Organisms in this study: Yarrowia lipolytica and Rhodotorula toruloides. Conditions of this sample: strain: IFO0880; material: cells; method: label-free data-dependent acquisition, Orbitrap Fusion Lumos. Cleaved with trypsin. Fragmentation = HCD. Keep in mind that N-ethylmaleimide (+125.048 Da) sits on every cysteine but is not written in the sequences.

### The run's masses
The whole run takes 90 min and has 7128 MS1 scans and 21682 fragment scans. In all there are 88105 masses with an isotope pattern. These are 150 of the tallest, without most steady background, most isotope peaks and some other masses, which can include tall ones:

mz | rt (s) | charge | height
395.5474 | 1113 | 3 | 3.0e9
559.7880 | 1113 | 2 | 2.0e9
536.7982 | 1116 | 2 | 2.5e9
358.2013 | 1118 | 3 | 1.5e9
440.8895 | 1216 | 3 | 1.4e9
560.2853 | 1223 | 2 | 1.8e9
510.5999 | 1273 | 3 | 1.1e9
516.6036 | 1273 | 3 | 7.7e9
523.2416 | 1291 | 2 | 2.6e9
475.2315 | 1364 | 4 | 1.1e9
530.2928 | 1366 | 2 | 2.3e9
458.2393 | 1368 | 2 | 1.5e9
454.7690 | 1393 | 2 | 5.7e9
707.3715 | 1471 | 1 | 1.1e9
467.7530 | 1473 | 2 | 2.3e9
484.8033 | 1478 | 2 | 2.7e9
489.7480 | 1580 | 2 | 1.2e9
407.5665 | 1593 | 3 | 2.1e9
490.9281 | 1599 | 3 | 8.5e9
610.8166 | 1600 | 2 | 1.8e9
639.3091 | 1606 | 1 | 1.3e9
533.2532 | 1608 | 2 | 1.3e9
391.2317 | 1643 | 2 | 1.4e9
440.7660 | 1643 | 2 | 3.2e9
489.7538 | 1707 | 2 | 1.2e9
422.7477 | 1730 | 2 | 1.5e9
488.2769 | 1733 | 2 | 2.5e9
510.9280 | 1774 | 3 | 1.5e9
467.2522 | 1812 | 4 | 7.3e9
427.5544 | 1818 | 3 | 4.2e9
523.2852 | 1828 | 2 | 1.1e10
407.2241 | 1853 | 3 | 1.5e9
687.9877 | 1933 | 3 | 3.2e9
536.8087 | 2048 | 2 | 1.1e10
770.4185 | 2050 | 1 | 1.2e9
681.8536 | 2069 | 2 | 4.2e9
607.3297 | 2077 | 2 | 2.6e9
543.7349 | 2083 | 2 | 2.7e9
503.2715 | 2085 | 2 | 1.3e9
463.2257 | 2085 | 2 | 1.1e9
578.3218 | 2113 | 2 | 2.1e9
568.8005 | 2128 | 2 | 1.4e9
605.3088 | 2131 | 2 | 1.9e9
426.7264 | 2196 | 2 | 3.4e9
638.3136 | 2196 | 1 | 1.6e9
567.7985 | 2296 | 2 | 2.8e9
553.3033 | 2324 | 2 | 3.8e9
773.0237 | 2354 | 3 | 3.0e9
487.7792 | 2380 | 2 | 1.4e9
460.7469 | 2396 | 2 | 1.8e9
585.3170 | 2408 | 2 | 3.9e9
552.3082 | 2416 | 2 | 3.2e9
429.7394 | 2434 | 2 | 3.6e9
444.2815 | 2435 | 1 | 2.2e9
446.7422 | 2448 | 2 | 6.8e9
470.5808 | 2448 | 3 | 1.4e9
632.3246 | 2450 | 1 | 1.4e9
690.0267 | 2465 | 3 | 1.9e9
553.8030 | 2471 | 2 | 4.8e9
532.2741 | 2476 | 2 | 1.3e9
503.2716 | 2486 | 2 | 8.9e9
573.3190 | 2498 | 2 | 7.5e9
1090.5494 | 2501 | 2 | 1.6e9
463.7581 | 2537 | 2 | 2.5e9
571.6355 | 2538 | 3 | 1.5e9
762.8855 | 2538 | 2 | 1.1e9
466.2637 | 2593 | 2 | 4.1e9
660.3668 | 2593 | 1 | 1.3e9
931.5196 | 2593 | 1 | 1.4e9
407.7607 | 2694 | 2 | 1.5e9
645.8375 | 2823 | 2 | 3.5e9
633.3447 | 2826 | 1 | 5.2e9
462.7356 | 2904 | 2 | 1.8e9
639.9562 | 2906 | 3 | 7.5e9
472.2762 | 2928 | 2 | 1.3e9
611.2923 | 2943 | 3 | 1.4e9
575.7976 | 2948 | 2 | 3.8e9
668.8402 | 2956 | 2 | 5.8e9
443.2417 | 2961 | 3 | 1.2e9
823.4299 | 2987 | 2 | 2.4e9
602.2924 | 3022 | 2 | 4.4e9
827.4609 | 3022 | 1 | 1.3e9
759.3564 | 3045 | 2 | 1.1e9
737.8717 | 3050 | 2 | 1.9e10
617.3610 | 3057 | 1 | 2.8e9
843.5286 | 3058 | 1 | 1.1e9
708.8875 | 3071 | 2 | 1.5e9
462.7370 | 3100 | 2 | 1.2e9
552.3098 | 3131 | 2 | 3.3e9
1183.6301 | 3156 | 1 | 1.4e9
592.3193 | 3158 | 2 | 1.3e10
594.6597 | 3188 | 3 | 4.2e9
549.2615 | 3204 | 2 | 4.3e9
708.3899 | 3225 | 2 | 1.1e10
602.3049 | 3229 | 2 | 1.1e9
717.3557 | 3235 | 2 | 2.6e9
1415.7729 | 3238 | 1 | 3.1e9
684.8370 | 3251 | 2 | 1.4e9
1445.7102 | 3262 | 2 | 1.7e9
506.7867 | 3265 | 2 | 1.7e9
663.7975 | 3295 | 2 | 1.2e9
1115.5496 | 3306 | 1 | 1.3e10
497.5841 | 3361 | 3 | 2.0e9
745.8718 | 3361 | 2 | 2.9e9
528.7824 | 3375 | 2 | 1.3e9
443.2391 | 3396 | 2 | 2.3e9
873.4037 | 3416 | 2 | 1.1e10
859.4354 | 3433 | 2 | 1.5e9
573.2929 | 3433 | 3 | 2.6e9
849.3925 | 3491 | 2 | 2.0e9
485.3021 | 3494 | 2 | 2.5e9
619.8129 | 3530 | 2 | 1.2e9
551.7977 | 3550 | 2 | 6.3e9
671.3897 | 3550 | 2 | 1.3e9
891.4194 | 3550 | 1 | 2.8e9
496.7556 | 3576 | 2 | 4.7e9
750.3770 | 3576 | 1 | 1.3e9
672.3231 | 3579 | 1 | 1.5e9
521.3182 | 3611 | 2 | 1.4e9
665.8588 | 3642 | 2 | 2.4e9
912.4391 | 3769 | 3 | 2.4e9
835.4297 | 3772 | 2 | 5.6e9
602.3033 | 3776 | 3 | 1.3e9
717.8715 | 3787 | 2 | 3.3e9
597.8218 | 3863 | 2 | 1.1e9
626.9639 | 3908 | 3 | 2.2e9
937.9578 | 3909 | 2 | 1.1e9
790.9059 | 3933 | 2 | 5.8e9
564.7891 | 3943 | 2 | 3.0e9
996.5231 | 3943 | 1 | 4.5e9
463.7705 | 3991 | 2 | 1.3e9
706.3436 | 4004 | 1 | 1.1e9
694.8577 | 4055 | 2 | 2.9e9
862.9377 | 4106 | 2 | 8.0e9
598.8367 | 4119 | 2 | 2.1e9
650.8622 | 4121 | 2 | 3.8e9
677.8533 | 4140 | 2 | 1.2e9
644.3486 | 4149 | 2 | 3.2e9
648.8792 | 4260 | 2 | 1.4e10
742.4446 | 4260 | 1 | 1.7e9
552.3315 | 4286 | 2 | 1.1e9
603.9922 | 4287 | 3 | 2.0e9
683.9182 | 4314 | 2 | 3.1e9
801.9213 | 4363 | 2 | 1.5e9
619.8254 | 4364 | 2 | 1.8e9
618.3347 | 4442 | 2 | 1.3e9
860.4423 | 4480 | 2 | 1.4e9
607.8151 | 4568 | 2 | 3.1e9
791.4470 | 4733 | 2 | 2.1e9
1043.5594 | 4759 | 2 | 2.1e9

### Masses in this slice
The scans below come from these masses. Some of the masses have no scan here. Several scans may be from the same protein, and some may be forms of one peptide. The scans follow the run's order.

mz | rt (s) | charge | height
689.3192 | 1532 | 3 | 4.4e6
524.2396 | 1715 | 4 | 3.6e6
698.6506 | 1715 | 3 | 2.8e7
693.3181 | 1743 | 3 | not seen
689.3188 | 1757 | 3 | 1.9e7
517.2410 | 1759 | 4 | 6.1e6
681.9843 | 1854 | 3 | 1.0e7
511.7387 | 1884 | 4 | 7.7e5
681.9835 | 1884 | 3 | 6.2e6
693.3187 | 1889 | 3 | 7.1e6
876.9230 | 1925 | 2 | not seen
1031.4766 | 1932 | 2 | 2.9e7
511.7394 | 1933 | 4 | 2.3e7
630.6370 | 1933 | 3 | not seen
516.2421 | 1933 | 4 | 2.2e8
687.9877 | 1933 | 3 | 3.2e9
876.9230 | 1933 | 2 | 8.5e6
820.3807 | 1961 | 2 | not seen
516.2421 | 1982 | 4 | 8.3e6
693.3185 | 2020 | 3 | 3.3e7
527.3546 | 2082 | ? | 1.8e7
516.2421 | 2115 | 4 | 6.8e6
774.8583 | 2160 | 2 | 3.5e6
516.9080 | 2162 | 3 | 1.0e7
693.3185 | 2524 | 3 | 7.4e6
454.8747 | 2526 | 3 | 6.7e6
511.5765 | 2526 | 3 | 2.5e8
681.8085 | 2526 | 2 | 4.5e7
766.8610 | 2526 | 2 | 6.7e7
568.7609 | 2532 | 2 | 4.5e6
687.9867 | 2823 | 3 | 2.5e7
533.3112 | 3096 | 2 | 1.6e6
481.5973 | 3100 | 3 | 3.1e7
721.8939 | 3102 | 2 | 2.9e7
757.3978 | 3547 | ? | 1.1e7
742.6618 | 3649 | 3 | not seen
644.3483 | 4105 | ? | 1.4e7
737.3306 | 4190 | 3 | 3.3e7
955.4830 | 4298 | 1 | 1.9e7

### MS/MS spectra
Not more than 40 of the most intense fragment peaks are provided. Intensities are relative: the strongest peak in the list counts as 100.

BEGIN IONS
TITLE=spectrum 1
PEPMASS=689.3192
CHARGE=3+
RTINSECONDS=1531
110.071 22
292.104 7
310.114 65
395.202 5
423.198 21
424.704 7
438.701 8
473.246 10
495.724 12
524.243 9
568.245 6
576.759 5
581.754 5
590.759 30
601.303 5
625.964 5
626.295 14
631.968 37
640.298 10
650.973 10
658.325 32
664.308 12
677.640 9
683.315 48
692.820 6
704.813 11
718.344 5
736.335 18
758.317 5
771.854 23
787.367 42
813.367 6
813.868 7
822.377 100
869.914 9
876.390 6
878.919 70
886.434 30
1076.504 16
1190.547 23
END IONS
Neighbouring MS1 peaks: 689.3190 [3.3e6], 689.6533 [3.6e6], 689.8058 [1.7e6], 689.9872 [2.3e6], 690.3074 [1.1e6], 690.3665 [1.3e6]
Fragment assignments:
- immonium H, 110.07
- b3-18, 292.10
- b3, 310.11
- a4, 395.20
- b4, 423.20
- b9^2, 438.70
- y5, 473.25
- b10^2, 495.72
- b5, 524.24
- b11-18^2, 581.75
- b11^2, 590.76
- y6, 601.30
- y18^3, 631.97
- b12^2, 640.30
- y19^3, 650.97
- y7, 658.33
- y12^2, 664.31
- prec-18^3, 683.32
- y13^2, 692.82
- b13^2, 704.81
- y14^2, 736.34
- y15^2, 771.85
- y8, 787.37
- y16-18^2, 813.37
- y16-17^2, 813.87
- y16^2, 822.38
- y17-18^2, 869.91
- b9, 876.39
- y17^2, 878.92
- y9, 886.43
- y10, 1076.50
- y11, 1190.55
Best candidate: DGHLTASGHNW(+3.99)VEGQGSGPR, good
Source protein: Elongation factor 3 (FGENESH: predicted gene_12.28, A0A0K3CMT4)

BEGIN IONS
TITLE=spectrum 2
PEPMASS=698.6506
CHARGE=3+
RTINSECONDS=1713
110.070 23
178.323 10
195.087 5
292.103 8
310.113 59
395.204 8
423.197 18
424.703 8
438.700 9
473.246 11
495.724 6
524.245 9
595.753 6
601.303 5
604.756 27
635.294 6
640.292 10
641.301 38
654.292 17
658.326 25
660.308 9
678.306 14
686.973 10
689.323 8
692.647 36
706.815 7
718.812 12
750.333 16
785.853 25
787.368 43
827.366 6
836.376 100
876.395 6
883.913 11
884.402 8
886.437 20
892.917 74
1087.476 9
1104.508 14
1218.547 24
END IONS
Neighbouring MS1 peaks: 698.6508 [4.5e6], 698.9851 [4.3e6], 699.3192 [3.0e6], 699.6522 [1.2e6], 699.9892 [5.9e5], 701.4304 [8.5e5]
Compared with scan 1, this peptide measures about 27.99 Da heavier. Recurring here: scan 1's b9, b9^2, b10^2, y5, y6, y7, y8 and y9. Moved by the same mass, divided by the ion's charge: scan 1's b11^2 to 604.76, b12^2 to 654.29, b13^2 to 718.81, y10 to 1104.51, y11 to 1218.55.
Fragment assignments:
- immonium H, 110.07
- internal GH, 195.09
- b3-18, 292.10
- b3, 310.11
- a4, 395.20
- b4, 423.20
- b9^2, 438.70
- y5, 473.25
- b10^2, 495.72
- b5, 524.25
- b11-18^2, 595.75
- y6, 601.30
- b11^2, 604.76
- y7-17, 641.30
- b12^2, 654.29
- y7, 658.33
- y19^3, 660.31
- y12^2, 678.31
- prec-18^3, 692.65
- y13^2, 706.82
- b13^2, 718.81
- y14^2, 750.33
- y15^2, 785.85
- y8, 787.37
- y16-18^2, 827.37
- y16^2, 836.38
- b9, 876.40
- y17-18^2, 883.91
- y17-17^2, 884.40
- y9, 886.44
- y17^2, 892.92
- y10-17, 1087.48
- y10, 1104.51
- y11, 1218.55
Best candidate: DGHLTASGHNW(+31.99)VEGQGSGPR, good
Source protein: Elongation factor 3 (FGENESH: predicted gene_12.28, A0A0K3CMT4)

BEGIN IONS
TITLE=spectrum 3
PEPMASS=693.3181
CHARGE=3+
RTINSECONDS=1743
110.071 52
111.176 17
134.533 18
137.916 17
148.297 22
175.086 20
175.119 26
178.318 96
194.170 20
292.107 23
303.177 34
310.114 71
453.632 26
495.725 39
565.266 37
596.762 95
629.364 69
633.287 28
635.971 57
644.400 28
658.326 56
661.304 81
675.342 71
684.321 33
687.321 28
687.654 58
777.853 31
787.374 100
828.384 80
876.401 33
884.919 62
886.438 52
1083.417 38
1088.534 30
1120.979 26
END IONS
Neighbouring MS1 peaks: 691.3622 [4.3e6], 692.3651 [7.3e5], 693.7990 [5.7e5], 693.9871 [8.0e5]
Fragment assignments:
- immonium H, 110.07
- y1, 175.12
- b3-18, 292.11
- b3, 310.11
- b10^2, 495.73
- b11^2, 596.76
- y18^3, 635.97
- y7, 658.33
- y12-18^2, 661.30
- prec-18^3, 687.32
- prec-17^3, 687.65
- y15^2, 777.85
- y8, 787.37
- y16^2, 828.38
- b9, 876.40
- y17^2, 884.92
- y9, 886.44
Best candidate: DGHLTASGHNW(+15.99)VEGQGSGPR, tentative
Source protein: Elongation factor 3 (FGENESH: predicted gene_12.28, A0A0K3CMT4), if the peptide is right

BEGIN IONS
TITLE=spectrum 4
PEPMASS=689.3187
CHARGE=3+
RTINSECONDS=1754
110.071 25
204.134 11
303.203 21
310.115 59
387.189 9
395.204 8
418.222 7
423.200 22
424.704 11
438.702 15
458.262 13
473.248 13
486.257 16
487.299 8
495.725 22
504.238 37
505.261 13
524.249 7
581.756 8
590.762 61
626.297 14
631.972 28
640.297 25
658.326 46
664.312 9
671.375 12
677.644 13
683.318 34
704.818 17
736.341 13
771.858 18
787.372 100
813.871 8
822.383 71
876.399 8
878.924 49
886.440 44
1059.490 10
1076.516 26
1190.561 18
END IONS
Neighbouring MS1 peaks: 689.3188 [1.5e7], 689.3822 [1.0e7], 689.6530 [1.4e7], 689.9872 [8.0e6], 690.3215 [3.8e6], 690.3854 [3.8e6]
The same precursor as scan 1, but 4 min later. The peaks in common include scan 1's y10, y11, y12^2, y14^2, y15^2, y16^2, y17^2 and y18^3.
Fragment assignments:
- immonium H, 110.07
- b3, 310.12
- a4, 395.20
- b4, 423.20
- b9^2, 438.70
- y5, 473.25
- b10^2, 495.73
- b5, 524.25
- b11-18^2, 581.76
- b11^2, 590.76
- y18^3, 631.97
- b12^2, 640.30
- y7, 658.33
- y12^2, 664.31
- prec-18^3, 683.32
- b13^2, 704.82
- y14^2, 736.34
- y15^2, 771.86
- y8, 787.37
- y16-17^2, 813.87
- y16^2, 822.38
- b9, 876.40
- y17^2, 878.92
- y9, 886.44
- y10-17, 1059.49
- y10, 1076.52
- y11, 1190.56
Best candidate: DGHLTASGHNW(+3.99)VEGQGSGPR, good
Source protein: Elongation factor 3 (FGENESH: predicted gene_12.28, A0A0K3CMT4)

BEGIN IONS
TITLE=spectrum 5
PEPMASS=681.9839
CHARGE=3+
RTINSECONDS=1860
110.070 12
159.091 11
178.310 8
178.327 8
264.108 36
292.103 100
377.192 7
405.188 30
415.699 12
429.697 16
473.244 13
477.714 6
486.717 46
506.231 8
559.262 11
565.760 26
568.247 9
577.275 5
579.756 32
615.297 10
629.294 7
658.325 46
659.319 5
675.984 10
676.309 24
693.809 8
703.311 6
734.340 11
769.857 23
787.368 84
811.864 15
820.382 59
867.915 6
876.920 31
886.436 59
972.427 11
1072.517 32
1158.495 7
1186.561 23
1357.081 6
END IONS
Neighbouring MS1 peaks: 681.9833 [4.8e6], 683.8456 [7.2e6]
Against scan 4, this peptide measures about 22.00 Da lighter. The peaks in common include scan 4's y5, y7, y8 and y9. Shifted by that mass, divided by the ion's charge: that scan's b11^2 to 579.76, b12^2 to 629.29, b13^2 to 693.81.
Fragment assignments:
- immonium H, 110.07
- immonium W, 159.09
- a3, 264.11
- b3, 292.10
- a4, 377.19
- b4, 405.19
- b9^2, 429.70
- y5, 473.24
- b10-18^2, 477.71
- b10^2, 486.72
- b5, 506.23
- b6-18, 559.26
- b6, 577.28
- b11^2, 579.76
- b12^2, 629.29
- y7, 658.33
- prec-18^3, 675.98
- prec-17^3, 676.31
- b13^2, 693.81
- b8-18, 703.31
- y14^2, 734.34
- y15^2, 769.86
- y8, 787.37
- y16-17^2, 811.86
- y16^2, 820.38
- y17-18^2, 867.92
- y17^2, 876.92
- y9, 886.44
- b10, 972.43
- y10, 1072.52
- b11, 1158.50
- y11, 1186.56
Best candidate: D(-18.01)GHLTASGHNWVEGQGSGPR, good
Source protein: Elongation factor 3 (FGENESH: predicted gene_12.28, A0A0K3CMT4)

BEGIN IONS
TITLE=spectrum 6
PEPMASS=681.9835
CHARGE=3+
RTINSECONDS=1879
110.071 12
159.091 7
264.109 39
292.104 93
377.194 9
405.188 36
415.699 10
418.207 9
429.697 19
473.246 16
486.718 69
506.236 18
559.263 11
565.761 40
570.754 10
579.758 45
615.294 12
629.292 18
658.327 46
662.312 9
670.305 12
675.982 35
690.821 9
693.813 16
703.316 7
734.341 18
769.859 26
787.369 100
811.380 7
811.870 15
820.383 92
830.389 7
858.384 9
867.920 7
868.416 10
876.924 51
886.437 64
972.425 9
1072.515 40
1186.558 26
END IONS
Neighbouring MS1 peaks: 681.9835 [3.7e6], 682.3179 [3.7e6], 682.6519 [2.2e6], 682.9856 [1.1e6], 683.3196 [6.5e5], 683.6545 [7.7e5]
The same precursor as scan 5 and at about the same time. The peaks in common include scan 5's y8, y9, y10, y11, y14^2, y15^2, y16^2 and y17^2.
Fragment assignments:
- immonium H, 110.07
- immonium W, 159.09
- a3, 264.11
- b3, 292.10
- a4, 377.19
- b4, 405.19
- b9^2, 429.70
- y5, 473.25
- b10^2, 486.72
- b5, 506.24
- b6-18, 559.26
- b11-18^2, 570.75
- b11^2, 579.76
- b12^2, 629.29
- y7, 658.33
- y12^2, 662.31
- prec-18^3, 675.98
- y13^2, 690.82
- b13^2, 693.81
- b8-18, 703.32
- y14^2, 734.34
- y15^2, 769.86
- y8, 787.37
- y16-18^2, 811.38
- y16-17^2, 811.87
- y16^2, 820.38
- a9, 830.39
- b9, 858.38
- y17-18^2, 867.92
- y17-18^2 isotope, 868.42
- y17^2, 876.92
- y9, 886.44
- b10, 972.43
- y10, 1072.52
- y11, 1186.56
Best candidate: D(-18.01)GHLTASGHNWVEGQGSGPR, good
Source protein: Elongation factor 3 (FGENESH: predicted gene_12.28, A0A0K3CMT4)

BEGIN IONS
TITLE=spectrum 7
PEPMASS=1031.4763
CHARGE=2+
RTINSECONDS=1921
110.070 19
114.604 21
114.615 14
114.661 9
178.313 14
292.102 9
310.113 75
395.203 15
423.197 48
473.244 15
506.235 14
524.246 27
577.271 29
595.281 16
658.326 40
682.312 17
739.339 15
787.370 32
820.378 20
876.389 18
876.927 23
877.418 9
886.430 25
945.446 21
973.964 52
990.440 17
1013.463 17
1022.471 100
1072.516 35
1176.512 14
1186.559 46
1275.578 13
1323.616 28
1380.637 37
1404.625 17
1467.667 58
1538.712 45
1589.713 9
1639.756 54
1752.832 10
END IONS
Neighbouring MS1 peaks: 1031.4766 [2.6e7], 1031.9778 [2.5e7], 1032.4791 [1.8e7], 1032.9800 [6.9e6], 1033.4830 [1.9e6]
Compared with scan 4, the neutral mass is about 4.00 Da lighter. The peaks in common include scan 4's b3, b4, b5, b9, y5, y7, y8 and y9. Moved by the same mass, divided by the ion's charge: scan 4's y10 to 1072.52, y11 to 1186.56, y16^2 to 820.38, y17^2 to 876.93.
Fragment assignments:
- immonium H, 110.07
- b3-18, 292.10
- b3, 310.11
- a4, 395.20
- b4, 423.20
- y5, 473.24
- b5-18, 506.24
- b5, 524.25
- b6-18, 577.27
- b6, 595.28
- y7, 658.33
- b7, 682.31
- b8, 739.34
- y8, 787.37
- y16^2, 820.38
- b9, 876.39
- y17^2, 876.93
- y9, 886.43
- y18^2, 945.45
- y19^2, 973.96
- b10, 990.44
- prec-18^2, 1022.47
- y10, 1072.52
- b11, 1176.51
- y11, 1186.56
- b12, 1275.58
- y12, 1323.62
- y13, 1380.64
- b13, 1404.63
- y14, 1467.67
- y15, 1538.71
- b15, 1589.71
- y16, 1639.76
- y17, 1752.83
Best candidate: DGHLTASGHNWVEGQGSGPR, firm
Source protein: Elongation factor 3 (FGENESH: predicted gene_12.28, A0A0K3CMT4)

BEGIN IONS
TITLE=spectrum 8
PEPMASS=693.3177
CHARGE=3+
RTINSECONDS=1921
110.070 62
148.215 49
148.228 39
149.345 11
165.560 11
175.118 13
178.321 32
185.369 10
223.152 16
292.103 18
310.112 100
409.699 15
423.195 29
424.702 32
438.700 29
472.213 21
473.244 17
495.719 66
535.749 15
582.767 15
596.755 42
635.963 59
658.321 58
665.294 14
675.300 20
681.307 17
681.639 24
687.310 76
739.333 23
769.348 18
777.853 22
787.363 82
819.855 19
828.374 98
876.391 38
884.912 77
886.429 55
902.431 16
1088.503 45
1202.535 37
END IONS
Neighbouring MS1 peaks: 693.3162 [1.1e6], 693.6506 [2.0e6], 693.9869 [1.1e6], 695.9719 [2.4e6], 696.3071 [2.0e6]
Compared with scan 7, the neutral mass is about 15.99 Da heavier. Recurring here: that scan's b3, b4, b8, b9, y5, y7, y8 and y9. Moved by the same mass, divided by the ion's charge: that scan's y10 to 1088.50, y11 to 1202.54, y16^2 to 828.37, y17^2 to 884.91.
Fragment assignments:
- immonium H, 110.07
- y1, 175.12
- b3-18, 292.10
- b3, 310.11
- b4, 423.20
- b9^2, 438.70
- y5, 473.24
- b10^2, 495.72
- y10-18^2, 535.75
- b11^2, 596.76
- y18^3, 635.96
- y7, 658.32
- prec-18^3, 687.31
- b8, 739.33
- y8-18, 769.35
- y15^2, 777.85
- y8, 787.36
- y16-17^2, 819.86
- y16^2, 828.37
- b9, 876.39
- y17^2, 884.91
- y9, 886.43
- y10, 1088.50
- y11, 1202.54
Best candidate: DGHLTASGHNW(+15.99)VEGQGSGPR, good
Source protein: Elongation factor 3 (FGENESH: predicted gene_12.28, A0A0K3CMT4)

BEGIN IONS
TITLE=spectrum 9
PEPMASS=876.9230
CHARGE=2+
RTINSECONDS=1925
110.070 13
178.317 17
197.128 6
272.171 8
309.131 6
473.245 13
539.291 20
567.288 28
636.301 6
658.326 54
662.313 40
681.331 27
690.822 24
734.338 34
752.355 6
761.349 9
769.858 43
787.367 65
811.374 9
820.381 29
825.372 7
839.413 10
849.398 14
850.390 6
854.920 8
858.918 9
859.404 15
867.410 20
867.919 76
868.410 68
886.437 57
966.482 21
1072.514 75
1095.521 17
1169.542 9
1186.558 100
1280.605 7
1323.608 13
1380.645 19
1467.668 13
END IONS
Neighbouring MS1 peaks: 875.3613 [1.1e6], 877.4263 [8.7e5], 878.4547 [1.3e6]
Compared with scan 7, the neutral mass is about 309.11 Da lighter. The peaks in common include that scan's y8, y9, y10, y11, y12, y13, y14 and y16^2. Shifted by that mass: scan 7's b9 to 567.29 (b6 here), b10 to 681.33 (b7 here), b11 to 867.41 (b8 here), b12 to 966.48 (b9 here), b13 to 1095.52 (b10 here).
Fragment assignments:
- immonium H, 110.07
- b2-18, 197.13
- y2, 272.17
- internal GHN, 309.13
- y5, 473.25
- a6, 539.29
- b6, 567.29
- y7, 658.33
- y12^2, 662.31
- b7, 681.33
- y13^2, 690.82
- y14^2, 734.34
- y15-17^2, 761.35
- y15^2, 769.86
- y8, 787.37
- y16-18^2, 811.37
- y16^2, 820.38
- a8, 839.41
- b8-18, 849.40
- b8-17, 850.39
- b8, 867.41
- prec-18^2, 867.92
- prec-17^2, 868.41
- y9, 886.44
- b9, 966.48
- y10, 1072.51
- b10, 1095.52
- y11-17, 1169.54
- y11, 1186.56
- b12, 1280.61
- y12, 1323.61
- y13, 1380.65
- y14, 1467.67
Best candidate: LTASGHNWVEGQGSGPR, firm
Source protein: Elongation factor 3 (FGENESH: predicted gene_12.28, A0A0K3CMT4)

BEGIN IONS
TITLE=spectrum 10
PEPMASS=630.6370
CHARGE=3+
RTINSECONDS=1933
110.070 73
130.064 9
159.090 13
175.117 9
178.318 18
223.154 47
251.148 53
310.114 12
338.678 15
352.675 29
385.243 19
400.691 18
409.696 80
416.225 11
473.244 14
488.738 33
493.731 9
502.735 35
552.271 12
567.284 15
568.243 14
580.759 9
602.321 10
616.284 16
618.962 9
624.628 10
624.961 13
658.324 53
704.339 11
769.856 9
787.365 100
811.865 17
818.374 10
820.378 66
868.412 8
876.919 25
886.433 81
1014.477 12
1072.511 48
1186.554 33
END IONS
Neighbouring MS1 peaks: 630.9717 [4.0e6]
Against scan 9, this peptide measures about 137.06 Da heavier. Shared peaks include that scan's y5, y7, y8, y9, y10, y11, y15^2 and y16^2. Moved by the same mass: that scan's b6 to 704.34 (b7 here).
Fragment assignments:
- immonium H, 110.07
- immonium W, 159.09
- y1, 175.12
- a2, 223.15
- b2, 251.15
- b7^2, 352.68
- b8-18^2, 400.69
- b8^2, 409.70
- y4, 416.23
- y5, 473.24
- b9-18^2, 493.73
- b9^2, 502.74
- b10^2, 552.27
- b6, 567.28
- prec-18^3, 624.63
- prec-17^3, 624.96
- y7, 658.32
- b7, 704.34
- y15^2, 769.86
- y8, 787.37
- y16-17^2, 811.87
- y16^2, 820.38
- y17^2, 876.92
- y9, 886.43
- y10, 1072.51
- y11, 1186.55
Best candidate: HLTASGHNWVEGQGSGPR, firm
Source protein: Elongation factor 3 (FGENESH: predicted gene_12.28, A0A0K3CMT4)

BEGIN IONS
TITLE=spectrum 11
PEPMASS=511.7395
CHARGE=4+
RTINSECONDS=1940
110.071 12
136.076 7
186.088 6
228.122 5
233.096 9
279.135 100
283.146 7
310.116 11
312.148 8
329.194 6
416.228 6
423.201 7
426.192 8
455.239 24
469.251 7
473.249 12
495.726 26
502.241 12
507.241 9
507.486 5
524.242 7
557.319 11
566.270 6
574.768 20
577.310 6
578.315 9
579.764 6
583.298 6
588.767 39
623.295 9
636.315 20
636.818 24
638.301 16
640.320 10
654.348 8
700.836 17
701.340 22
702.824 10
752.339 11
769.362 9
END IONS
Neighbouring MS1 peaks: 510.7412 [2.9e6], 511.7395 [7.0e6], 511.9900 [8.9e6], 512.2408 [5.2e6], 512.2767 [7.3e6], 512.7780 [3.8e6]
Fragment assignments: no ion series assigned
Best candidate: none found

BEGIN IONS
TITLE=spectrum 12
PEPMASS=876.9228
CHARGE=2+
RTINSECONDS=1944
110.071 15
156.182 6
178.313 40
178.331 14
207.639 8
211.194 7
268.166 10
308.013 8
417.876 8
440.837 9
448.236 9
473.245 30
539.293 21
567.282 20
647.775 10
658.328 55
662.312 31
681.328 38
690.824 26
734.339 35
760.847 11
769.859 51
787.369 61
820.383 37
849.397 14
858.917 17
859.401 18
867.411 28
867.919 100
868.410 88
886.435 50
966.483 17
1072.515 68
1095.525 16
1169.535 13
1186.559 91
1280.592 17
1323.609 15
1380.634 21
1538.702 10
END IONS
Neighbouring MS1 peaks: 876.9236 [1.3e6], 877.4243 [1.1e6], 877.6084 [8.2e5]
The same precursor as scan 9 and at about the same time. Recurring here: that scan's y11, y12, y12^2, y13, y13^2, y14^2, y15^2 and y16^2.
Fragment assignments:
- immonium H, 110.07
- b3-18, 268.17
- y5, 473.25
- a6, 539.29
- b6, 567.28
- y7, 658.33
- y12^2, 662.31
- b7, 681.33
- y13^2, 690.82
- y14^2, 734.34
- y15-18^2, 760.85
- y15^2, 769.86
- y8, 787.37
- y16^2, 820.38
- b8-18, 849.40
- b8, 867.41
- prec-18^2, 867.92
- prec-17^2, 868.41
- y9, 886.44
- b9, 966.48
- y10, 1072.52
- b10, 1095.53
- y11-17, 1169.54
- y11, 1186.56
- b12, 1280.59
- y12, 1323.61
- y13, 1380.63
- y15, 1538.70
Best candidate: LTASGHNWVEGQGSGPR, firm
Source protein: Elongation factor 3 (FGENESH: predicted gene_12.28, A0A0K3CMT4)

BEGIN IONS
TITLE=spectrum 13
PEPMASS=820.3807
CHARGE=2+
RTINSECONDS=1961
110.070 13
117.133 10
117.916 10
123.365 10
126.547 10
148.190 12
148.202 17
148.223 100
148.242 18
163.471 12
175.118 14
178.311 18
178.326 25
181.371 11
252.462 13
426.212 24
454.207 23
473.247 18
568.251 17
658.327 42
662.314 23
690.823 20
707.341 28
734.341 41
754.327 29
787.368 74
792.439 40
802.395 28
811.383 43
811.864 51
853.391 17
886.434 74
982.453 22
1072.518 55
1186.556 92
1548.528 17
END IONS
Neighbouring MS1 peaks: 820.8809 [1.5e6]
Against scan 12, the neutral mass is about 113.08 Da lighter. The peaks in common include that scan's y7, y8, y9, y10, y11, y12^2, y13^2 and y14^2. Shifted by that mass: scan 12's b6 to 454.21 (b5 here), b7 to 568.25 (b6 here), b8 to 754.33 (b7 here), b9 to 853.39 (b8 here), b10 to 982.45 (b9 here).
Fragment assignments:
- immonium H, 110.07
- y1, 175.12
- a5, 426.21
- b5, 454.21
- y5, 473.25
- b6, 568.25
- y7, 658.33
- y12^2, 662.31
- y13^2, 690.82
- y14^2, 734.34
- b7, 754.33
- y8, 787.37
- prec-18^2, 811.38
- prec-17^2, 811.86
- b8, 853.39
- y9, 886.43
- b9, 982.45
- y10, 1072.52
- y11, 1186.56
Best candidate: TASGHNWVEGQGSGPR, firm
Source protein: Elongation factor 3 (FGENESH: predicted gene_12.28, A0A0K3CMT4)

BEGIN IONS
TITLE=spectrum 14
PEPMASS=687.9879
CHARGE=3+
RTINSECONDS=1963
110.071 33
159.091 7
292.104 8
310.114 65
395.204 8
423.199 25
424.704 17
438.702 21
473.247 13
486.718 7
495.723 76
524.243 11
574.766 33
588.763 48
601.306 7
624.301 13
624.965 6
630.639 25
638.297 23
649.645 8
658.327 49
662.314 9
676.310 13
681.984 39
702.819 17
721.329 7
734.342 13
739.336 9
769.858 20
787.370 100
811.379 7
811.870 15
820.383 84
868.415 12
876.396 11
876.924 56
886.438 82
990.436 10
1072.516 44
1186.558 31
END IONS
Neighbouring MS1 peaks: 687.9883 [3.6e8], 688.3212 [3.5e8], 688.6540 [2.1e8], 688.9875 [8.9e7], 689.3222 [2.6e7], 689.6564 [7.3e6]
Same neutral mass as scan 7, at another charge. Shared peaks include that scan's y5, y7, y8, y9, y10, y11, y16^2 and y17^2.
Fragment assignments:
- immonium H, 110.07
- immonium W, 159.09
- b3-18, 292.10
- b3, 310.11
- a4, 395.20
- b4, 423.20
- b9^2, 438.70
- y5, 473.25
- b10-18^2, 486.72
- b10^2, 495.72
- b5, 524.24
- b11^2, 588.76
- y6, 601.31
- y18^3, 630.64
- b12^2, 638.30
- y19^3, 649.65
- y7, 658.33
- y12^2, 662.31
- prec-18^3, 681.98
- b13^2, 702.82
- b8-18, 721.33
- y14^2, 734.34
- b8, 739.34
- y15^2, 769.86
- y8, 787.37
- y16-18^2, 811.38
- y16-17^2, 811.87
- y16^2, 820.38
- b9, 876.40
- y17^2, 876.92
- y9, 886.44
- b10, 990.44
- y10, 1072.52
- y11, 1186.56
Best candidate: DGHLTASGHNWVEGQGSGPR, firm
Source protein: Elongation factor 3 (FGENESH: predicted gene_12.28, A0A0K3CMT4)

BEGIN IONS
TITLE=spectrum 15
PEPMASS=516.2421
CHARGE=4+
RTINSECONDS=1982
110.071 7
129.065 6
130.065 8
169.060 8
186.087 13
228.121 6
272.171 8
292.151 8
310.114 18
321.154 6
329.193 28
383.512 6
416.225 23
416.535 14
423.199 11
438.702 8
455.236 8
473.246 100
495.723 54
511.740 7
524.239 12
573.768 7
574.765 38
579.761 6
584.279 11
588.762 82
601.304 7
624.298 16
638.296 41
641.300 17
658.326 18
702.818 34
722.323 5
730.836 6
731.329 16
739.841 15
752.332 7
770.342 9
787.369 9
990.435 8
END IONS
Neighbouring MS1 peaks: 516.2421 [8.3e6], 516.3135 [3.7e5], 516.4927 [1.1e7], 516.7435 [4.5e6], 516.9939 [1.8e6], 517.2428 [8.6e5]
The same neutral mass as scan 7, at another charge. Shared peaks include that scan's b3, b4, b10, y5, y7 and y8.
Fragment assignments:
- immonium H, 110.07
- internal GQ, 186.09
- y5-18^2, 228.12
- y2, 272.17
- y6-18^2, 292.15
- b3, 310.11
- y7-17^2, 321.15
- y3, 329.19
- y4, 416.23
- b4, 423.20
- b9^2, 438.70
- y5-18, 455.24
- y5, 473.25
- b10^2, 495.72
- prec-18^4, 511.74
- b11-18^2, 579.76
- y6-17, 584.28
- b11^2, 588.76
- y6, 601.30
- b12^2, 638.30
- y7-17, 641.30
- y7, 658.33
- b13^2, 702.82
- b14-18^2, 722.32
- b14^2, 731.33
- y8-17, 770.34
- y8, 787.37
- b10, 990.44
Best candidate: DGHLTASGHNWVEGQGSGPR, firm
Source protein: Elongation factor 3 (FGENESH: predicted gene_12.28, A0A0K3CMT4)

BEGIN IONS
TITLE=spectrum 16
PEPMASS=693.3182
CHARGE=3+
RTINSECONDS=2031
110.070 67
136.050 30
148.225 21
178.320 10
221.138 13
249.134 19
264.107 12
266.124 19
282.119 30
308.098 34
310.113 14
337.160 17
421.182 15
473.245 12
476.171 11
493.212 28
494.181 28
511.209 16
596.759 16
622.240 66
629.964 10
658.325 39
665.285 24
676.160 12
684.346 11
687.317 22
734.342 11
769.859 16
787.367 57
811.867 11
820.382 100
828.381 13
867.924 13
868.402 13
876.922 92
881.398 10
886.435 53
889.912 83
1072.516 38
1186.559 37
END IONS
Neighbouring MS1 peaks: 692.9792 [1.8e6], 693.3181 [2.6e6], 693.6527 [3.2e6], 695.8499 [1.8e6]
Same precursor as scan 8, but 2 min later. A modification may sit on another residue here, which would move the fragments between the two sites. Recurring here: that scan's b11^2, y5, y7, y8 and y9.
Fragment assignments:
- immonium H, 110.07
- internal SGH-18, 264.11
- internal SGH, 282.12
- b3-18, 308.10
- b4-18, 421.18
- y5, 473.25
- b11^2, 596.76
- y7, 658.33
- prec-18^3, 687.32
- y14^2, 734.34
- y15^2, 769.86
- y8, 787.37
- y16-17^2, 811.87
- y16^2, 820.38
- y17-18^2, 867.92
- y17-17^2, 868.40
- y17^2, 876.92
- y9, 886.44
- y10, 1072.52
- y11, 1186.56
Best candidate: DGH(+15.99)LTASGHNWVEGQGSGPR, fair
Source protein: Elongation factor 3 (FGENESH: predicted gene_12.28, A0A0K3CMT4), if the peptide is right

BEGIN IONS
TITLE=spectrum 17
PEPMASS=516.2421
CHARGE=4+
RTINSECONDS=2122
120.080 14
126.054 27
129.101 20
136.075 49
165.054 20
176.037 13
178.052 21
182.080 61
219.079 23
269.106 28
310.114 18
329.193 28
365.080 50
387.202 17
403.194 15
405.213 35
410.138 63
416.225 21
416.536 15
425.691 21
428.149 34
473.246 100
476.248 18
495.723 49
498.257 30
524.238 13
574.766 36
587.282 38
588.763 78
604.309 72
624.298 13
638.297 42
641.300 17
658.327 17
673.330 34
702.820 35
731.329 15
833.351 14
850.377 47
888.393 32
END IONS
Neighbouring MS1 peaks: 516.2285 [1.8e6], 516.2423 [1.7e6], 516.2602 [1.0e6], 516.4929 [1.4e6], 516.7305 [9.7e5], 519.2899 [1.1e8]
Same precursor as scan 15, but 2 min later. The peaks in common include that scan's b11^2, b12^2, b13^2, b14^2, y3, y4, y5 and y7.
Fragment assignments:
- b3, 310.11
- y3, 329.19
- y4, 416.23
- y5, 473.25
- b10^2, 495.72
- b11^2, 588.76
- b12^2, 638.30
- y7-17, 641.30
- y7, 658.33
- b13^2, 702.82
- b14^2, 731.33
Best candidate: DGHLTASGHNWVEGQGSGPR, firm
Source protein: Elongation factor 3 (FGENESH: predicted gene_12.28, A0A0K3CMT4)

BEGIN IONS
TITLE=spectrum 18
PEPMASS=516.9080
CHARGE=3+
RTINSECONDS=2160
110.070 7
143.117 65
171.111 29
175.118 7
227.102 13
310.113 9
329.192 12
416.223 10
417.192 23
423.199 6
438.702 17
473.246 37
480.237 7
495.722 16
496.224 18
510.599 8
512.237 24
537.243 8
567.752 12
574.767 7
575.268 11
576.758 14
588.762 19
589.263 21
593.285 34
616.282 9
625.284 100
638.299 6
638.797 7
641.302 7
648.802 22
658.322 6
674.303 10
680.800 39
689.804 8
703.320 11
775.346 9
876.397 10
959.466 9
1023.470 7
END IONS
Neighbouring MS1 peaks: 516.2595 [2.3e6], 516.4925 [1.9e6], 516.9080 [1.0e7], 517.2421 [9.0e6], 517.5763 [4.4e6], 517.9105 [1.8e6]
Fragment assignments:
- immonium H, 110.07
- a2, 143.12
- b2, 171.11
- y1, 175.12
- internal EP, 227.10
- y10^3, 417.19
- y3, 423.20
- y7^2, 438.70
- y4-64, 473.25
- y8-64^2, 480.24
- y8^2, 512.24
- y4, 537.24
- y9-18^2, 567.75
- y9^2, 576.76
- y10-64^2, 593.29
- y10-18^2, 616.28
- y10^2, 625.28
- y5, 674.30
- y11-18^2, 680.80
- y11^2, 689.80
- y6, 775.35
- y7, 876.40
- y8-64, 959.47
- y8, 1023.47
Best candidate: GLEPEFTTHNTM(+15.99)R, firm
Source protein: Elongation factor 3 (FGENESH: predicted gene_12.28, A0A0K3CMT4)

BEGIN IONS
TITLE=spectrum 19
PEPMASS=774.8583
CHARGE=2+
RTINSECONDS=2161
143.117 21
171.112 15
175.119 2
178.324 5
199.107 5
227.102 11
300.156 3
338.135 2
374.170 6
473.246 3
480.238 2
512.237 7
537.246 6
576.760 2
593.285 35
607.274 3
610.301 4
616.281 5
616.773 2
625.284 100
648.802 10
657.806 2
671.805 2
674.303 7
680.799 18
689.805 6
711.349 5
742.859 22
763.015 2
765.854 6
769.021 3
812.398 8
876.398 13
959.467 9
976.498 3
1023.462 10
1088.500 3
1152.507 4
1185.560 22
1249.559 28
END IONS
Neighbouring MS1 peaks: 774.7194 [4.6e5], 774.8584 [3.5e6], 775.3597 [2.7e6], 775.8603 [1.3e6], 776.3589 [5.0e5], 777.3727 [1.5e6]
Same neutral mass as scan 18, in a different charge state and at about the same time. Recurring here: that scan's y4, y5, y7, y8, y8^2, y9^2, y10^2 and y11^2.
Fragment assignments:
- a2, 143.12
- b2, 171.11
- y1, 175.12
- internal EP-28, 199.11
- internal EP, 227.10
- b3, 300.16
- internal PEF, 374.17
- y4-64, 473.25
- y8-64^2, 480.24
- y8^2, 512.24
- y4, 537.25
- y9^2, 576.76
- y10-64^2, 593.29
- y5-64, 610.30
- y10-18^2, 616.28
- y10-17^2, 616.77
- y10^2, 625.28
- y11-64^2, 657.81
- y5, 674.30
- y11-18^2, 680.80
- y11^2, 689.81
- y6-64, 711.35
- prec-64^2, 742.86
- prec-18^2, 765.85
- y7-64, 812.40
- y7, 876.40
- y8-64, 959.47
- y8, 1023.46
- y9, 1152.51
- y10-64, 1185.56
- y10, 1249.56
Best candidate: GLEPEFTTHNTM(+15.99)R, firm
Source protein: Elongation factor 3 (FGENESH: predicted gene_12.28, A0A0K3CMT4)

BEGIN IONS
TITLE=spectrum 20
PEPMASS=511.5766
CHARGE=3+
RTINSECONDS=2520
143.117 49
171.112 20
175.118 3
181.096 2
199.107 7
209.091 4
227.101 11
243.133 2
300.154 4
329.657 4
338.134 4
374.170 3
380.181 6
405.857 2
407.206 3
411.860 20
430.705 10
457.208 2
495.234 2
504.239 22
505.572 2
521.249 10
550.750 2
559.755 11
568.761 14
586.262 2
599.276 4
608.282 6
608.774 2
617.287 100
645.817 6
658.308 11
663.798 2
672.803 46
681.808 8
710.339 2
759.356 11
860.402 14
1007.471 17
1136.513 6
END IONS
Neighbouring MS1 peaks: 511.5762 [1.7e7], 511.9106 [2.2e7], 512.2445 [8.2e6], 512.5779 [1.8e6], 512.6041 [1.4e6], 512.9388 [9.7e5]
Against scan 19, the neutral mass is about 15.99 Da lighter. Recurring here: that scan's b2, b3 and y1. Shifted by that mass, divided by the ion's charge: that scan's y4 to 521.25, y5 to 658.31, y7 to 860.40, y8 to 1007.47, y8^2 to 504.24.
Fragment assignments:
- a2, 143.12
- b2, 171.11
- y1, 175.12
- internal EP-28, 199.11
- internal EP-18, 209.09
- internal EP, 227.10
- internal LE, 243.13
- b3, 300.15
- y5^2, 329.66
- internal PEF, 374.17
- y6^2, 380.18
- y3, 407.21
- y10^3, 411.86
- y7^2, 430.71
- y8-18^2, 495.23
- y8^2, 504.24
- prec-18^3, 505.57
- y4, 521.25
- y9-18^2, 559.76
- y9^2, 568.76
- y10-18^2, 608.28
- y10-17^2, 608.77
- y10^2, 617.29
- y5, 658.31
- y11-18^2, 672.80
- y11^2, 681.81
- y6, 759.36
- y7, 860.40
- y8, 1007.47
- y9, 1136.51
Best candidate: GLEPEFTTHNTMR, firm
Source protein: Elongation factor 3 (FGENESH: predicted gene_12.28, A0A0K3CMT4)

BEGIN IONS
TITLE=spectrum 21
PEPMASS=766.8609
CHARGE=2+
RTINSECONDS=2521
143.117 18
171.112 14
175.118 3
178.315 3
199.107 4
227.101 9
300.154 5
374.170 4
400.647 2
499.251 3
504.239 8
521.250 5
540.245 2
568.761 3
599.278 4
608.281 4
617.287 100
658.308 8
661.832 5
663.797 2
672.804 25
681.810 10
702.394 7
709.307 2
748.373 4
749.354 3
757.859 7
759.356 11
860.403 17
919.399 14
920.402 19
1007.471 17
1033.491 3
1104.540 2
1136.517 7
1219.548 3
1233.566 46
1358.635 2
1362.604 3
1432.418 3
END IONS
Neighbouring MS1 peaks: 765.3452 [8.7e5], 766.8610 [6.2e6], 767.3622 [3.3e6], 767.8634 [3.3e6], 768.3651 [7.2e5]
The same neutral mass as scan 20, at another charge and at about the same time. Shared peaks include scan 20's y6, y7, y8, y8^2, y9, y9^2, y10^2 and y11^2.
Fragment assignments:
- a2, 143.12
- b2, 171.11
- y1, 175.12
- internal EP-28, 199.11
- internal EP, 227.10
- b3, 300.15
- internal PEF, 374.17
- y8^2, 504.24
- y4, 521.25
- y9^2, 568.76
- y10-18^2, 608.28
- y10^2, 617.29
- y5, 658.31
- y11-18^2, 672.80
- y11^2, 681.81
- prec-18^2, 757.86
- y6, 759.36
- y7, 860.40
- y8, 1007.47
- y9, 1136.52
- y10, 1233.57
- y11, 1362.60
Best candidate: GLEPEFTTHNTMR, firm
Source protein: Elongation factor 3 (FGENESH: predicted gene_12.28, A0A0K3CMT4)

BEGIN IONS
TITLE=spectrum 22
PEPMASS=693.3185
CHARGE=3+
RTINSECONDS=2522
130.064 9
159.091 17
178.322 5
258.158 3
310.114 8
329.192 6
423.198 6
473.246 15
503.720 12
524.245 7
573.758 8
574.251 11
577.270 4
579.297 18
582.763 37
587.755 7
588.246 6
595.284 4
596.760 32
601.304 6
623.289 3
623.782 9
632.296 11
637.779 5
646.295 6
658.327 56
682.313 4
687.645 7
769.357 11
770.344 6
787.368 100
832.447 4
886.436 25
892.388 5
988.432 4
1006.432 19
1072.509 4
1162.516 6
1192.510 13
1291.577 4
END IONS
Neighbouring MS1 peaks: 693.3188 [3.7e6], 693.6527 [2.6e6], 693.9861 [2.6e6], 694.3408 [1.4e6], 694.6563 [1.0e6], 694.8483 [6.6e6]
The same precursor as scan 8, but 10 min later. A modification may sit on another residue here, which would move the fragments between the two sites. Shared peaks include that scan's b3, b4, b11^2, y5, y7, y8 and y9.
Fragment assignments:
- immonium W, 159.09
- b3, 310.11
- y3, 329.19
- b4, 423.20
- y5, 473.25
- b10^2, 503.72
- b5, 524.25
- b6-18, 577.27
- b11-18^2, 587.76
- b11-17^2, 588.25
- b6, 595.28
- b11^2, 596.76
- y6, 601.30
- b12-17^2, 637.78
- b12^2, 646.30
- y7, 658.33
- b7, 682.31
- prec-17^3, 687.65
- y8-18, 769.36
- y8-17, 770.34
- y8, 787.37
- y9, 886.44
- b9, 892.39
- b10, 1006.43
- y10, 1072.51
- b11, 1192.51
- b12, 1291.58
Best candidate: DGHLTASGH(+15.99)NWVEGQGSGPR, fair
Source protein: Elongation factor 3 (FGENESH: predicted gene_12.28, A0A0K3CMT4), if the peptide is right

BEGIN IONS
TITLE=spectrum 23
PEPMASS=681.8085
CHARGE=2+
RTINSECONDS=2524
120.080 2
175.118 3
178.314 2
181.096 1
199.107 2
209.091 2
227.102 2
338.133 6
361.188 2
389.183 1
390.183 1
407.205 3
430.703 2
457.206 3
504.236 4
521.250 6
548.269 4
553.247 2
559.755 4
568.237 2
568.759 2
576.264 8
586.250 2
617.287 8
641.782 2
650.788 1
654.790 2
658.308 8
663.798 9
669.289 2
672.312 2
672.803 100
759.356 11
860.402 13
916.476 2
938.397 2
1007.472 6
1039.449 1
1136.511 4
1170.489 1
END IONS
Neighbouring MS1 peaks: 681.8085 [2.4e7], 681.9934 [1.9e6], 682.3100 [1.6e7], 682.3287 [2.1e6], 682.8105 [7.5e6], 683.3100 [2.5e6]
Compared with scan 21, the neutral mass is about 170.10 Da lighter. The two peak together, so the shorter may have broken off the longer in the ion source. Shared peaks include scan 21's y5, y6, y7, y8, y8^2, y9, y9^2 and y10^2.
Fragment assignments:
- immonium F, 120.08
- y1, 175.12
- a2, 199.11
- b2-18, 209.09
- b2, 227.10
- b3-18, 338.13
- y3-17, 390.18
- y3, 407.21
- y7^2, 430.70
- y8^2, 504.24
- y4, 521.25
- y9-18^2, 559.76
- y9^2, 568.76
- internal PEFTT, 576.26
- b5-18, 586.25
- y10^2, 617.29
- y5, 658.31
- prec-18^2, 672.80
- y6, 759.36
- y7, 860.40
- b8-18, 938.40
- y8, 1007.47
- b9-18, 1039.45
- y9, 1136.51
- b10-18, 1170.49
Best candidate: EPEFTTHNTMR, firm
Source protein: Elongation factor 3 (FGENESH: predicted gene_12.28, A0A0K3CMT4)

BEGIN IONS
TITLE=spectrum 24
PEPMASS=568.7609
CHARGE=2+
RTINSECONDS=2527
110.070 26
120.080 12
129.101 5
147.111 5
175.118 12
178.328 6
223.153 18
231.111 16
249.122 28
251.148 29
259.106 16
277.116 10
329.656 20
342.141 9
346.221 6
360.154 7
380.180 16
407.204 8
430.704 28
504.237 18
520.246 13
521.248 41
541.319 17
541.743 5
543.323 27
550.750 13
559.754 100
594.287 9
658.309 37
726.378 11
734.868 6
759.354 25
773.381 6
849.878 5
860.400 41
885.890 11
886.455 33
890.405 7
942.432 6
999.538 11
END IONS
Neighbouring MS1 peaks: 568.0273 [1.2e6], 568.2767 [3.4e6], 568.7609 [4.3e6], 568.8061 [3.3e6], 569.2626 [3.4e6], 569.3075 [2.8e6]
Relative to scan 23, this peptide measures about 226.10 Da lighter. The peaks in common include scan 23's y1, y3, y4, y5, y6, y7, y7^2 and y8^2.
Fragment assignments:
- immonium H, 110.07
- immonium F, 120.08
- y1, 175.12
- a2, 249.12
- b2-18, 259.11
- b2, 277.12
- y5^2, 329.66
- b3-18, 360.15
- y6^2, 380.18
- y3, 407.20
- y7^2, 430.70
- y8^2, 504.24
- y4, 521.25
- prec-18^2, 559.75
- y5, 658.31
- y6, 759.35
- y7, 860.40
Best candidate: EFTTHNTMR, firm
Source protein: Elongation factor 3 (FGENESH: predicted gene_12.28, A0A0K3CMT4)

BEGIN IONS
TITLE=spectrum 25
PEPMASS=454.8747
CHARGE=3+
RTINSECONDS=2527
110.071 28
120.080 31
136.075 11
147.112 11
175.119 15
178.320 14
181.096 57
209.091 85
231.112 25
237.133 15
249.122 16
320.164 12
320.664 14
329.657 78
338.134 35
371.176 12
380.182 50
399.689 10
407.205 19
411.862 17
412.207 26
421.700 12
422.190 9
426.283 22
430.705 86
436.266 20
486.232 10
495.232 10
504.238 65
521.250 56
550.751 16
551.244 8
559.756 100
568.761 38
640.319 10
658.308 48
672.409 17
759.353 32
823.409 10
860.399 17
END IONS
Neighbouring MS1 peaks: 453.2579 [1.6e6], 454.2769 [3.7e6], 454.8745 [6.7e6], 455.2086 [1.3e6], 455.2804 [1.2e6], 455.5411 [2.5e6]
The same neutral mass as scan 23, at another charge and at about the same time. Recurring here: that scan's y3, y4, y5, y6, y7, y7^2, y8^2 and y9^2.
Fragment assignments:
- immonium H, 110.07
- immonium F, 120.08
- y1, 175.12
- b2-18, 209.09
- internal FT-18, 231.11
- internal FT, 249.12
- y5^2, 329.66
- b3-18, 338.13
- y6-18^2, 371.18
- y6^2, 380.18
- y3, 407.21
- y10^3, 411.86
- y7-18^2, 421.70
- y7-17^2, 422.19
- y7^2, 430.71
- y8-18^2, 495.23
- y8^2, 504.24
- y4, 521.25
- y9-18^2, 559.76
- y9^2, 568.76
- y5, 658.31
- y6, 759.35
- y7, 860.40
Best candidate: EPEFTTHNTMR, firm
Source protein: Elongation factor 3 (FGENESH: predicted gene_12.28, A0A0K3CMT4)

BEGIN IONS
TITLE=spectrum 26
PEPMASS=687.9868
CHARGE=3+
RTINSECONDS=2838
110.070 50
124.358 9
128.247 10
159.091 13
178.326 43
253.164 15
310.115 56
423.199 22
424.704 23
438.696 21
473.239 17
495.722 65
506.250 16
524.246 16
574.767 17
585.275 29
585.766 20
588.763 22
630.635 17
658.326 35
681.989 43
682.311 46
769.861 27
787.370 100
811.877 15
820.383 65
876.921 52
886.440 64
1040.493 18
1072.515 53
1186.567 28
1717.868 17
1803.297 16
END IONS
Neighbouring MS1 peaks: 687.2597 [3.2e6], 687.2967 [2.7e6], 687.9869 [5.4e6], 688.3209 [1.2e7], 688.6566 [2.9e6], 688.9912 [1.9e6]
Same neutral mass as scan 7, at another charge, but 15 min later. Recurring here: scan 7's b7, y7, y8, y9, y10, y11, y16^2 and y17^2.
Fragment assignments:
- immonium H, 110.07
- immonium W, 159.09
- b3, 310.12
- b4, 423.20
- b9^2, 438.70
- b10^2, 495.72
- b5, 524.25
- y11-17^2, 585.28
- b11^2, 588.76
- y18^3, 630.64
- y7, 658.33
- prec-18^3, 681.99
- b7, 682.31
- y15^2, 769.86
- y8, 787.37
- y16-17^2, 811.88
- y16^2, 820.38
- y17^2, 876.92
- y9, 886.44
- y10, 1072.52
- y11, 1186.57
Best candidate: DGHLTASGHNWVEGQGSGPR, firm
Source protein: Elongation factor 3 (FGENESH: predicted gene_12.28, A0A0K3CMT4)

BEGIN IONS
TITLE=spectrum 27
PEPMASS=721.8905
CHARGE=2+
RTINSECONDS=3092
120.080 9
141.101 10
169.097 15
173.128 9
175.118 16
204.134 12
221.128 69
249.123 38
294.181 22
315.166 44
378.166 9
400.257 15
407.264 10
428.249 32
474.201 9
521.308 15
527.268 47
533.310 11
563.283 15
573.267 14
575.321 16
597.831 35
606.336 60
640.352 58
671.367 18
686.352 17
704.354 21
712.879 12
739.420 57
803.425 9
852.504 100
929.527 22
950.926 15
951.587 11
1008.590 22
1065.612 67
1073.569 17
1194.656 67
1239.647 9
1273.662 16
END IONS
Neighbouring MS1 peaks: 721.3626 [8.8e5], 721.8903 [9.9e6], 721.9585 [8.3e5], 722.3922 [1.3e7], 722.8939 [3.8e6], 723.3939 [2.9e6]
Fragment assignments:
- immonium F, 120.08
- y1, 175.12
- a2, 221.13
- b2, 249.12
- b3, 378.17
- b5-18, 474.20
- y4, 527.27
- y10^2, 533.31
- b6-18, 573.27
- y11^2, 597.83
- y5, 640.35
- y12^2, 671.37
- b7-18, 686.35
- b7, 704.35
- prec-18^2, 712.88
- y6, 739.42
- b8, 803.43
- y7, 852.50
- y9, 1008.59
- y10, 1065.61
- y11, 1194.66
Best candidate: TFEGGVLVITHNR, firm
Source protein: Elongation factor 3 (FGENESH: predicted gene_12.28, A0A0K3CMT4)

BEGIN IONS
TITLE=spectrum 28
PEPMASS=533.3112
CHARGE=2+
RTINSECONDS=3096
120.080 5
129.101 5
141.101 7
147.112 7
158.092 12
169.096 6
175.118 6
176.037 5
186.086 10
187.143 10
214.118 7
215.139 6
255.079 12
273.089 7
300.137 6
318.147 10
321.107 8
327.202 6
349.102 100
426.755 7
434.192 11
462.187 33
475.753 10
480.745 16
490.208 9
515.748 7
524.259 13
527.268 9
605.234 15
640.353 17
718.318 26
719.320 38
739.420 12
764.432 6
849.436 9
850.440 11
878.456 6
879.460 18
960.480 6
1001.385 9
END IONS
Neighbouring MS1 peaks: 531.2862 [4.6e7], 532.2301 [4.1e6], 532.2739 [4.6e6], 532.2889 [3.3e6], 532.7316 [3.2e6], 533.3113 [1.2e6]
Against scan 27, the neutral mass is about 377.16 Da lighter. Recurring here: scan 27's y1, y4, y5 and y6. Shifted by that mass: that scan's b7 to 327.20 (b4 here).
Fragment assignments:
- y1-17, 158.09
- y1, 175.12
- b3, 214.12
- b4, 327.20
- y7^2, 426.76
- y4, 527.27
- y5, 640.35
- y6, 739.42
Best candidate: GGVLVITHNR, good
Source protein: Elongation factor 3 (FGENESH: predicted gene_12.28, A0A0K3CMT4)

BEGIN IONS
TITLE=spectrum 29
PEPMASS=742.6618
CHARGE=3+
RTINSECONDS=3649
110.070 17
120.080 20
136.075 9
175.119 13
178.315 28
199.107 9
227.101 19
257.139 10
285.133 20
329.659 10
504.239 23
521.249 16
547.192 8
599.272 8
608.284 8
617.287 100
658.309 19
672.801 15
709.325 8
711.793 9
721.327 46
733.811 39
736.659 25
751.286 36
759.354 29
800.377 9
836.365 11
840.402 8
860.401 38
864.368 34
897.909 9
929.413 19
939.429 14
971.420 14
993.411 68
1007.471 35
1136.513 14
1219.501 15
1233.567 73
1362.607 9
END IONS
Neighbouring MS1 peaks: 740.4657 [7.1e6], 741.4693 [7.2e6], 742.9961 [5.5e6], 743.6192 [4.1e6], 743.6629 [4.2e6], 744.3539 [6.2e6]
Relative to scan 20, the neutral mass is about 693.26 Da heavier. Shared peaks include that scan's y5, y5^2, y6, y7, y8, y8^2, y9 and y10^2. Shifted by that mass: that scan's b2 to 864.37 (b7 here), b3 to 993.41 (b8 here).
Fragment assignments:
- immonium H, 110.07
- immonium F, 120.08
- y1, 175.12
- internal EP-28, 199.11
- internal EP, 227.10
- a2, 257.14
- b2, 285.13
- y5^2, 329.66
- y8^2, 504.24
- y4, 521.25
- b4, 547.19
- y10-18^2, 608.28
- y10^2, 617.29
- y5, 658.31
- y11-18^2, 672.80
- prec-64^3, 721.33
- prec-18^3, 736.66
- b6, 751.29
- y6, 759.35
- y14^2, 840.40
- y7, 860.40
- b7, 864.37
- y15^2, 897.91
- b8-64, 929.41
- y16-64^2, 939.43
- y16^2, 971.42
- b8, 993.41
- y8, 1007.47
- y9, 1136.51
- b10, 1219.50
- y10, 1233.57
- y11, 1362.61
Best candidate: HFM(+15.99)DFGLEPEFTTHNTMR, firm
Source protein: Elongation factor 3 (FGENESH: predicted gene_12.28, A0A0K3CMT4)

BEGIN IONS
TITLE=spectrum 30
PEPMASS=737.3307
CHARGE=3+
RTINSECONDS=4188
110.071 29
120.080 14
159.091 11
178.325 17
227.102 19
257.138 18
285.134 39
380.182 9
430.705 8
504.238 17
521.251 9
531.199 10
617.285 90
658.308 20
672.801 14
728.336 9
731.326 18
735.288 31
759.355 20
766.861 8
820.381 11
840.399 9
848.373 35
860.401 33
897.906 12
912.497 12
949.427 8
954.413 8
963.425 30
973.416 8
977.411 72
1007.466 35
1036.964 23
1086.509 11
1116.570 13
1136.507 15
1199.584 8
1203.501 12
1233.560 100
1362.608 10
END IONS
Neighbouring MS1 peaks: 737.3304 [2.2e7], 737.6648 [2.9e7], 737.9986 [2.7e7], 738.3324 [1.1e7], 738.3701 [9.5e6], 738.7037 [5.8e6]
Compared with scan 29, the neutral mass is about 15.99 Da lighter. Shared peaks include scan 29's y8, y8^2, y9, y10, y10^2, y11, y14^2 and y15^2. Moved by the same mass: that scan's b4 to 531.20, b6 to 735.29, b7 to 848.37, b8 to 977.41, b10 to 1203.50.
Fragment assignments:
- immonium H, 110.07
- immonium F, 120.08
- internal EP, 227.10
- a2, 257.14
- b2, 285.13
- y6^2, 380.18
- y7^2, 430.71
- y8^2, 504.24
- y4, 521.25
- b4, 531.20
- y10^2, 617.29
- y5, 658.31
- y11-18^2, 672.80
- prec-18^3, 731.33
- b6, 735.29
- y6, 759.36
- y13^2, 766.86
- a7, 820.38
- y14^2, 840.40
- b7, 848.37
- y7, 860.40
- y15^2, 897.91
- y16-18^2, 954.41
- y16^2, 963.43
- b8, 977.41
- y8, 1007.47
- y17^2, 1036.96
- y9, 1136.51
- b10, 1203.50
- y10, 1233.56
- y11, 1362.61
Best candidate: HFMDFGLEPEFTTHNTMR, firm
Source protein: Elongation factor 3 (FGENESH: predicted gene_12.28, A0A0K3CMT4)

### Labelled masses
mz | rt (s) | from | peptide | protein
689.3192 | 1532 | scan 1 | DGHLTASGHNW(+3.99)VEGQGSGPR | Elongation factor 3 (A0A0K3CMT4)
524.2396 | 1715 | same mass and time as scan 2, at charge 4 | DGHLTASGHNW(+31.99)VEGQGSGPR | Elongation factor 3 (A0A0K3CMT4)
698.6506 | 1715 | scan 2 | DGHLTASGHNW(+31.99)VEGQGSGPR | Elongation factor 3 (A0A0K3CMT4)
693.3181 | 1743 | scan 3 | DGHLTASGHNW(+15.99)VEGQGSGPR (only a guess) | Elongation factor 3 (A0A0K3CMT4), if the peptide is right
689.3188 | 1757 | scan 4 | DGHLTASGHNW(+3.99)VEGQGSGPR | Elongation factor 3 (A0A0K3CMT4)
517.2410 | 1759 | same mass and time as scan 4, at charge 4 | DGHLTASGHNW(+3.99)VEGQGSGPR | Elongation factor 3 (A0A0K3CMT4)
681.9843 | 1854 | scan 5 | D(-18.01)GHLTASGHNWVEGQGSGPR | Elongation factor 3 (A0A0K3CMT4)
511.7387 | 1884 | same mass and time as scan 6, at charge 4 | D(-18.01)GHLTASGHNWVEGQGSGPR | Elongation factor 3 (A0A0K3CMT4)
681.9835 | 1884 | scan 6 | D(-18.01)GHLTASGHNWVEGQGSGPR | Elongation factor 3 (A0A0K3CMT4)
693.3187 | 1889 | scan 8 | DGHLTASGHNW(+15.99)VEGQGSGPR | Elongation factor 3 (A0A0K3CMT4)
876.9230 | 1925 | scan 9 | LTASGHNWVEGQGSGPR | Elongation factor 3 (A0A0K3CMT4)
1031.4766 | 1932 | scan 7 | DGHLTASGHNWVEGQGSGPR | Elongation factor 3 (A0A0K3CMT4)
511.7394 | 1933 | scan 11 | unknown | -
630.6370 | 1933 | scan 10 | HLTASGHNWVEGQGSGPR | Elongation factor 3 (A0A0K3CMT4)
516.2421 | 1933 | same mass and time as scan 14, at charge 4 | DGHLTASGHNWVEGQGSGPR | Elongation factor 3 (A0A0K3CMT4)
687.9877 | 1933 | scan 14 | DGHLTASGHNWVEGQGSGPR | Elongation factor 3 (A0A0K3CMT4)
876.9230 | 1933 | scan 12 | LTASGHNWVEGQGSGPR | Elongation factor 3 (A0A0K3CMT4)
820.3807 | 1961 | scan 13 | TASGHNWVEGQGSGPR | Elongation factor 3 (A0A0K3CMT4)
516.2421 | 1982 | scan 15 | DGHLTASGHNWVEGQGSGPR | Elongation factor 3 (A0A0K3CMT4)
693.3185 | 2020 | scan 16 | DGH(+15.99)LTASGHNWVEGQGSGPR (uncertain) | Elongation factor 3 (A0A0K3CMT4), if the peptide is right
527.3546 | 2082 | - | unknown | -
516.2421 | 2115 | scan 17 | DGHLTASGHNWVEGQGSGPR | Elongation factor 3 (A0A0K3CMT4)
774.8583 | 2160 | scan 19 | GLEPEFTTHNTM(+15.99)R | Elongation factor 3 (A0A0K3CMT4)
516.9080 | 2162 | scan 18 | GLEPEFTTHNTM(+15.99)R | Elongation factor 3 (A0A0K3CMT4)
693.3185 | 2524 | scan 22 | DGHLTASGH(+15.99)NWVEGQGSGPR (uncertain) | Elongation factor 3 (A0A0K3CMT4), if the peptide is right
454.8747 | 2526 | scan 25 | EPEFTTHNTMR | Elongation factor 3 (A0A0K3CMT4)
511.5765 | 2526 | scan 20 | GLEPEFTTHNTMR | Elongation factor 3 (A0A0K3CMT4)
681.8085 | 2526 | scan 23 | EPEFTTHNTMR | Elongation factor 3 (A0A0K3CMT4)
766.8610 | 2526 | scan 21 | GLEPEFTTHNTMR | Elongation factor 3 (A0A0K3CMT4)
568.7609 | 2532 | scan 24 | EFTTHNTMR | Elongation factor 3 (A0A0K3CMT4)
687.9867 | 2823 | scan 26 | DGHLTASGHNWVEGQGSGPR | Elongation factor 3 (A0A0K3CMT4)
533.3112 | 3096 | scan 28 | GGVLVITHNR | Elongation factor 3 (A0A0K3CMT4)
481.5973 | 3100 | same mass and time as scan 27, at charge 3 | TFEGGVLVITHNR | Elongation factor 3 (A0A0K3CMT4)
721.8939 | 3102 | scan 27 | TFEGGVLVITHNR | Elongation factor 3 (A0A0K3CMT4)
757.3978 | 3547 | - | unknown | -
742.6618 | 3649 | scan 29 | HFM(+15.99)DFGLEPEFTTHNTMR | Elongation factor 3 (A0A0K3CMT4)
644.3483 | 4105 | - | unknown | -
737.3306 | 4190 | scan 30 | HFMDFGLEPEFTTHNTMR | Elongation factor 3 (A0A0K3CMT4)
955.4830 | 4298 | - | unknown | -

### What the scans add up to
- Scans 1, 2, 4, 5, 6, 7, 8, 9, 10, 12, 13, 14, 15, 17, 18, 19, 20, 21, 23, 24, 25, 26, 27, 28, 29 and 30: 10 peptides of Elongation factor 3 (FGENESH: predicted gene_12.28, A0A0K3CMT4). These scans cover residues 908-925, 971-983 and 998-1017 of its 1073 residues. Scans 3, 16 and 22 may belong here too.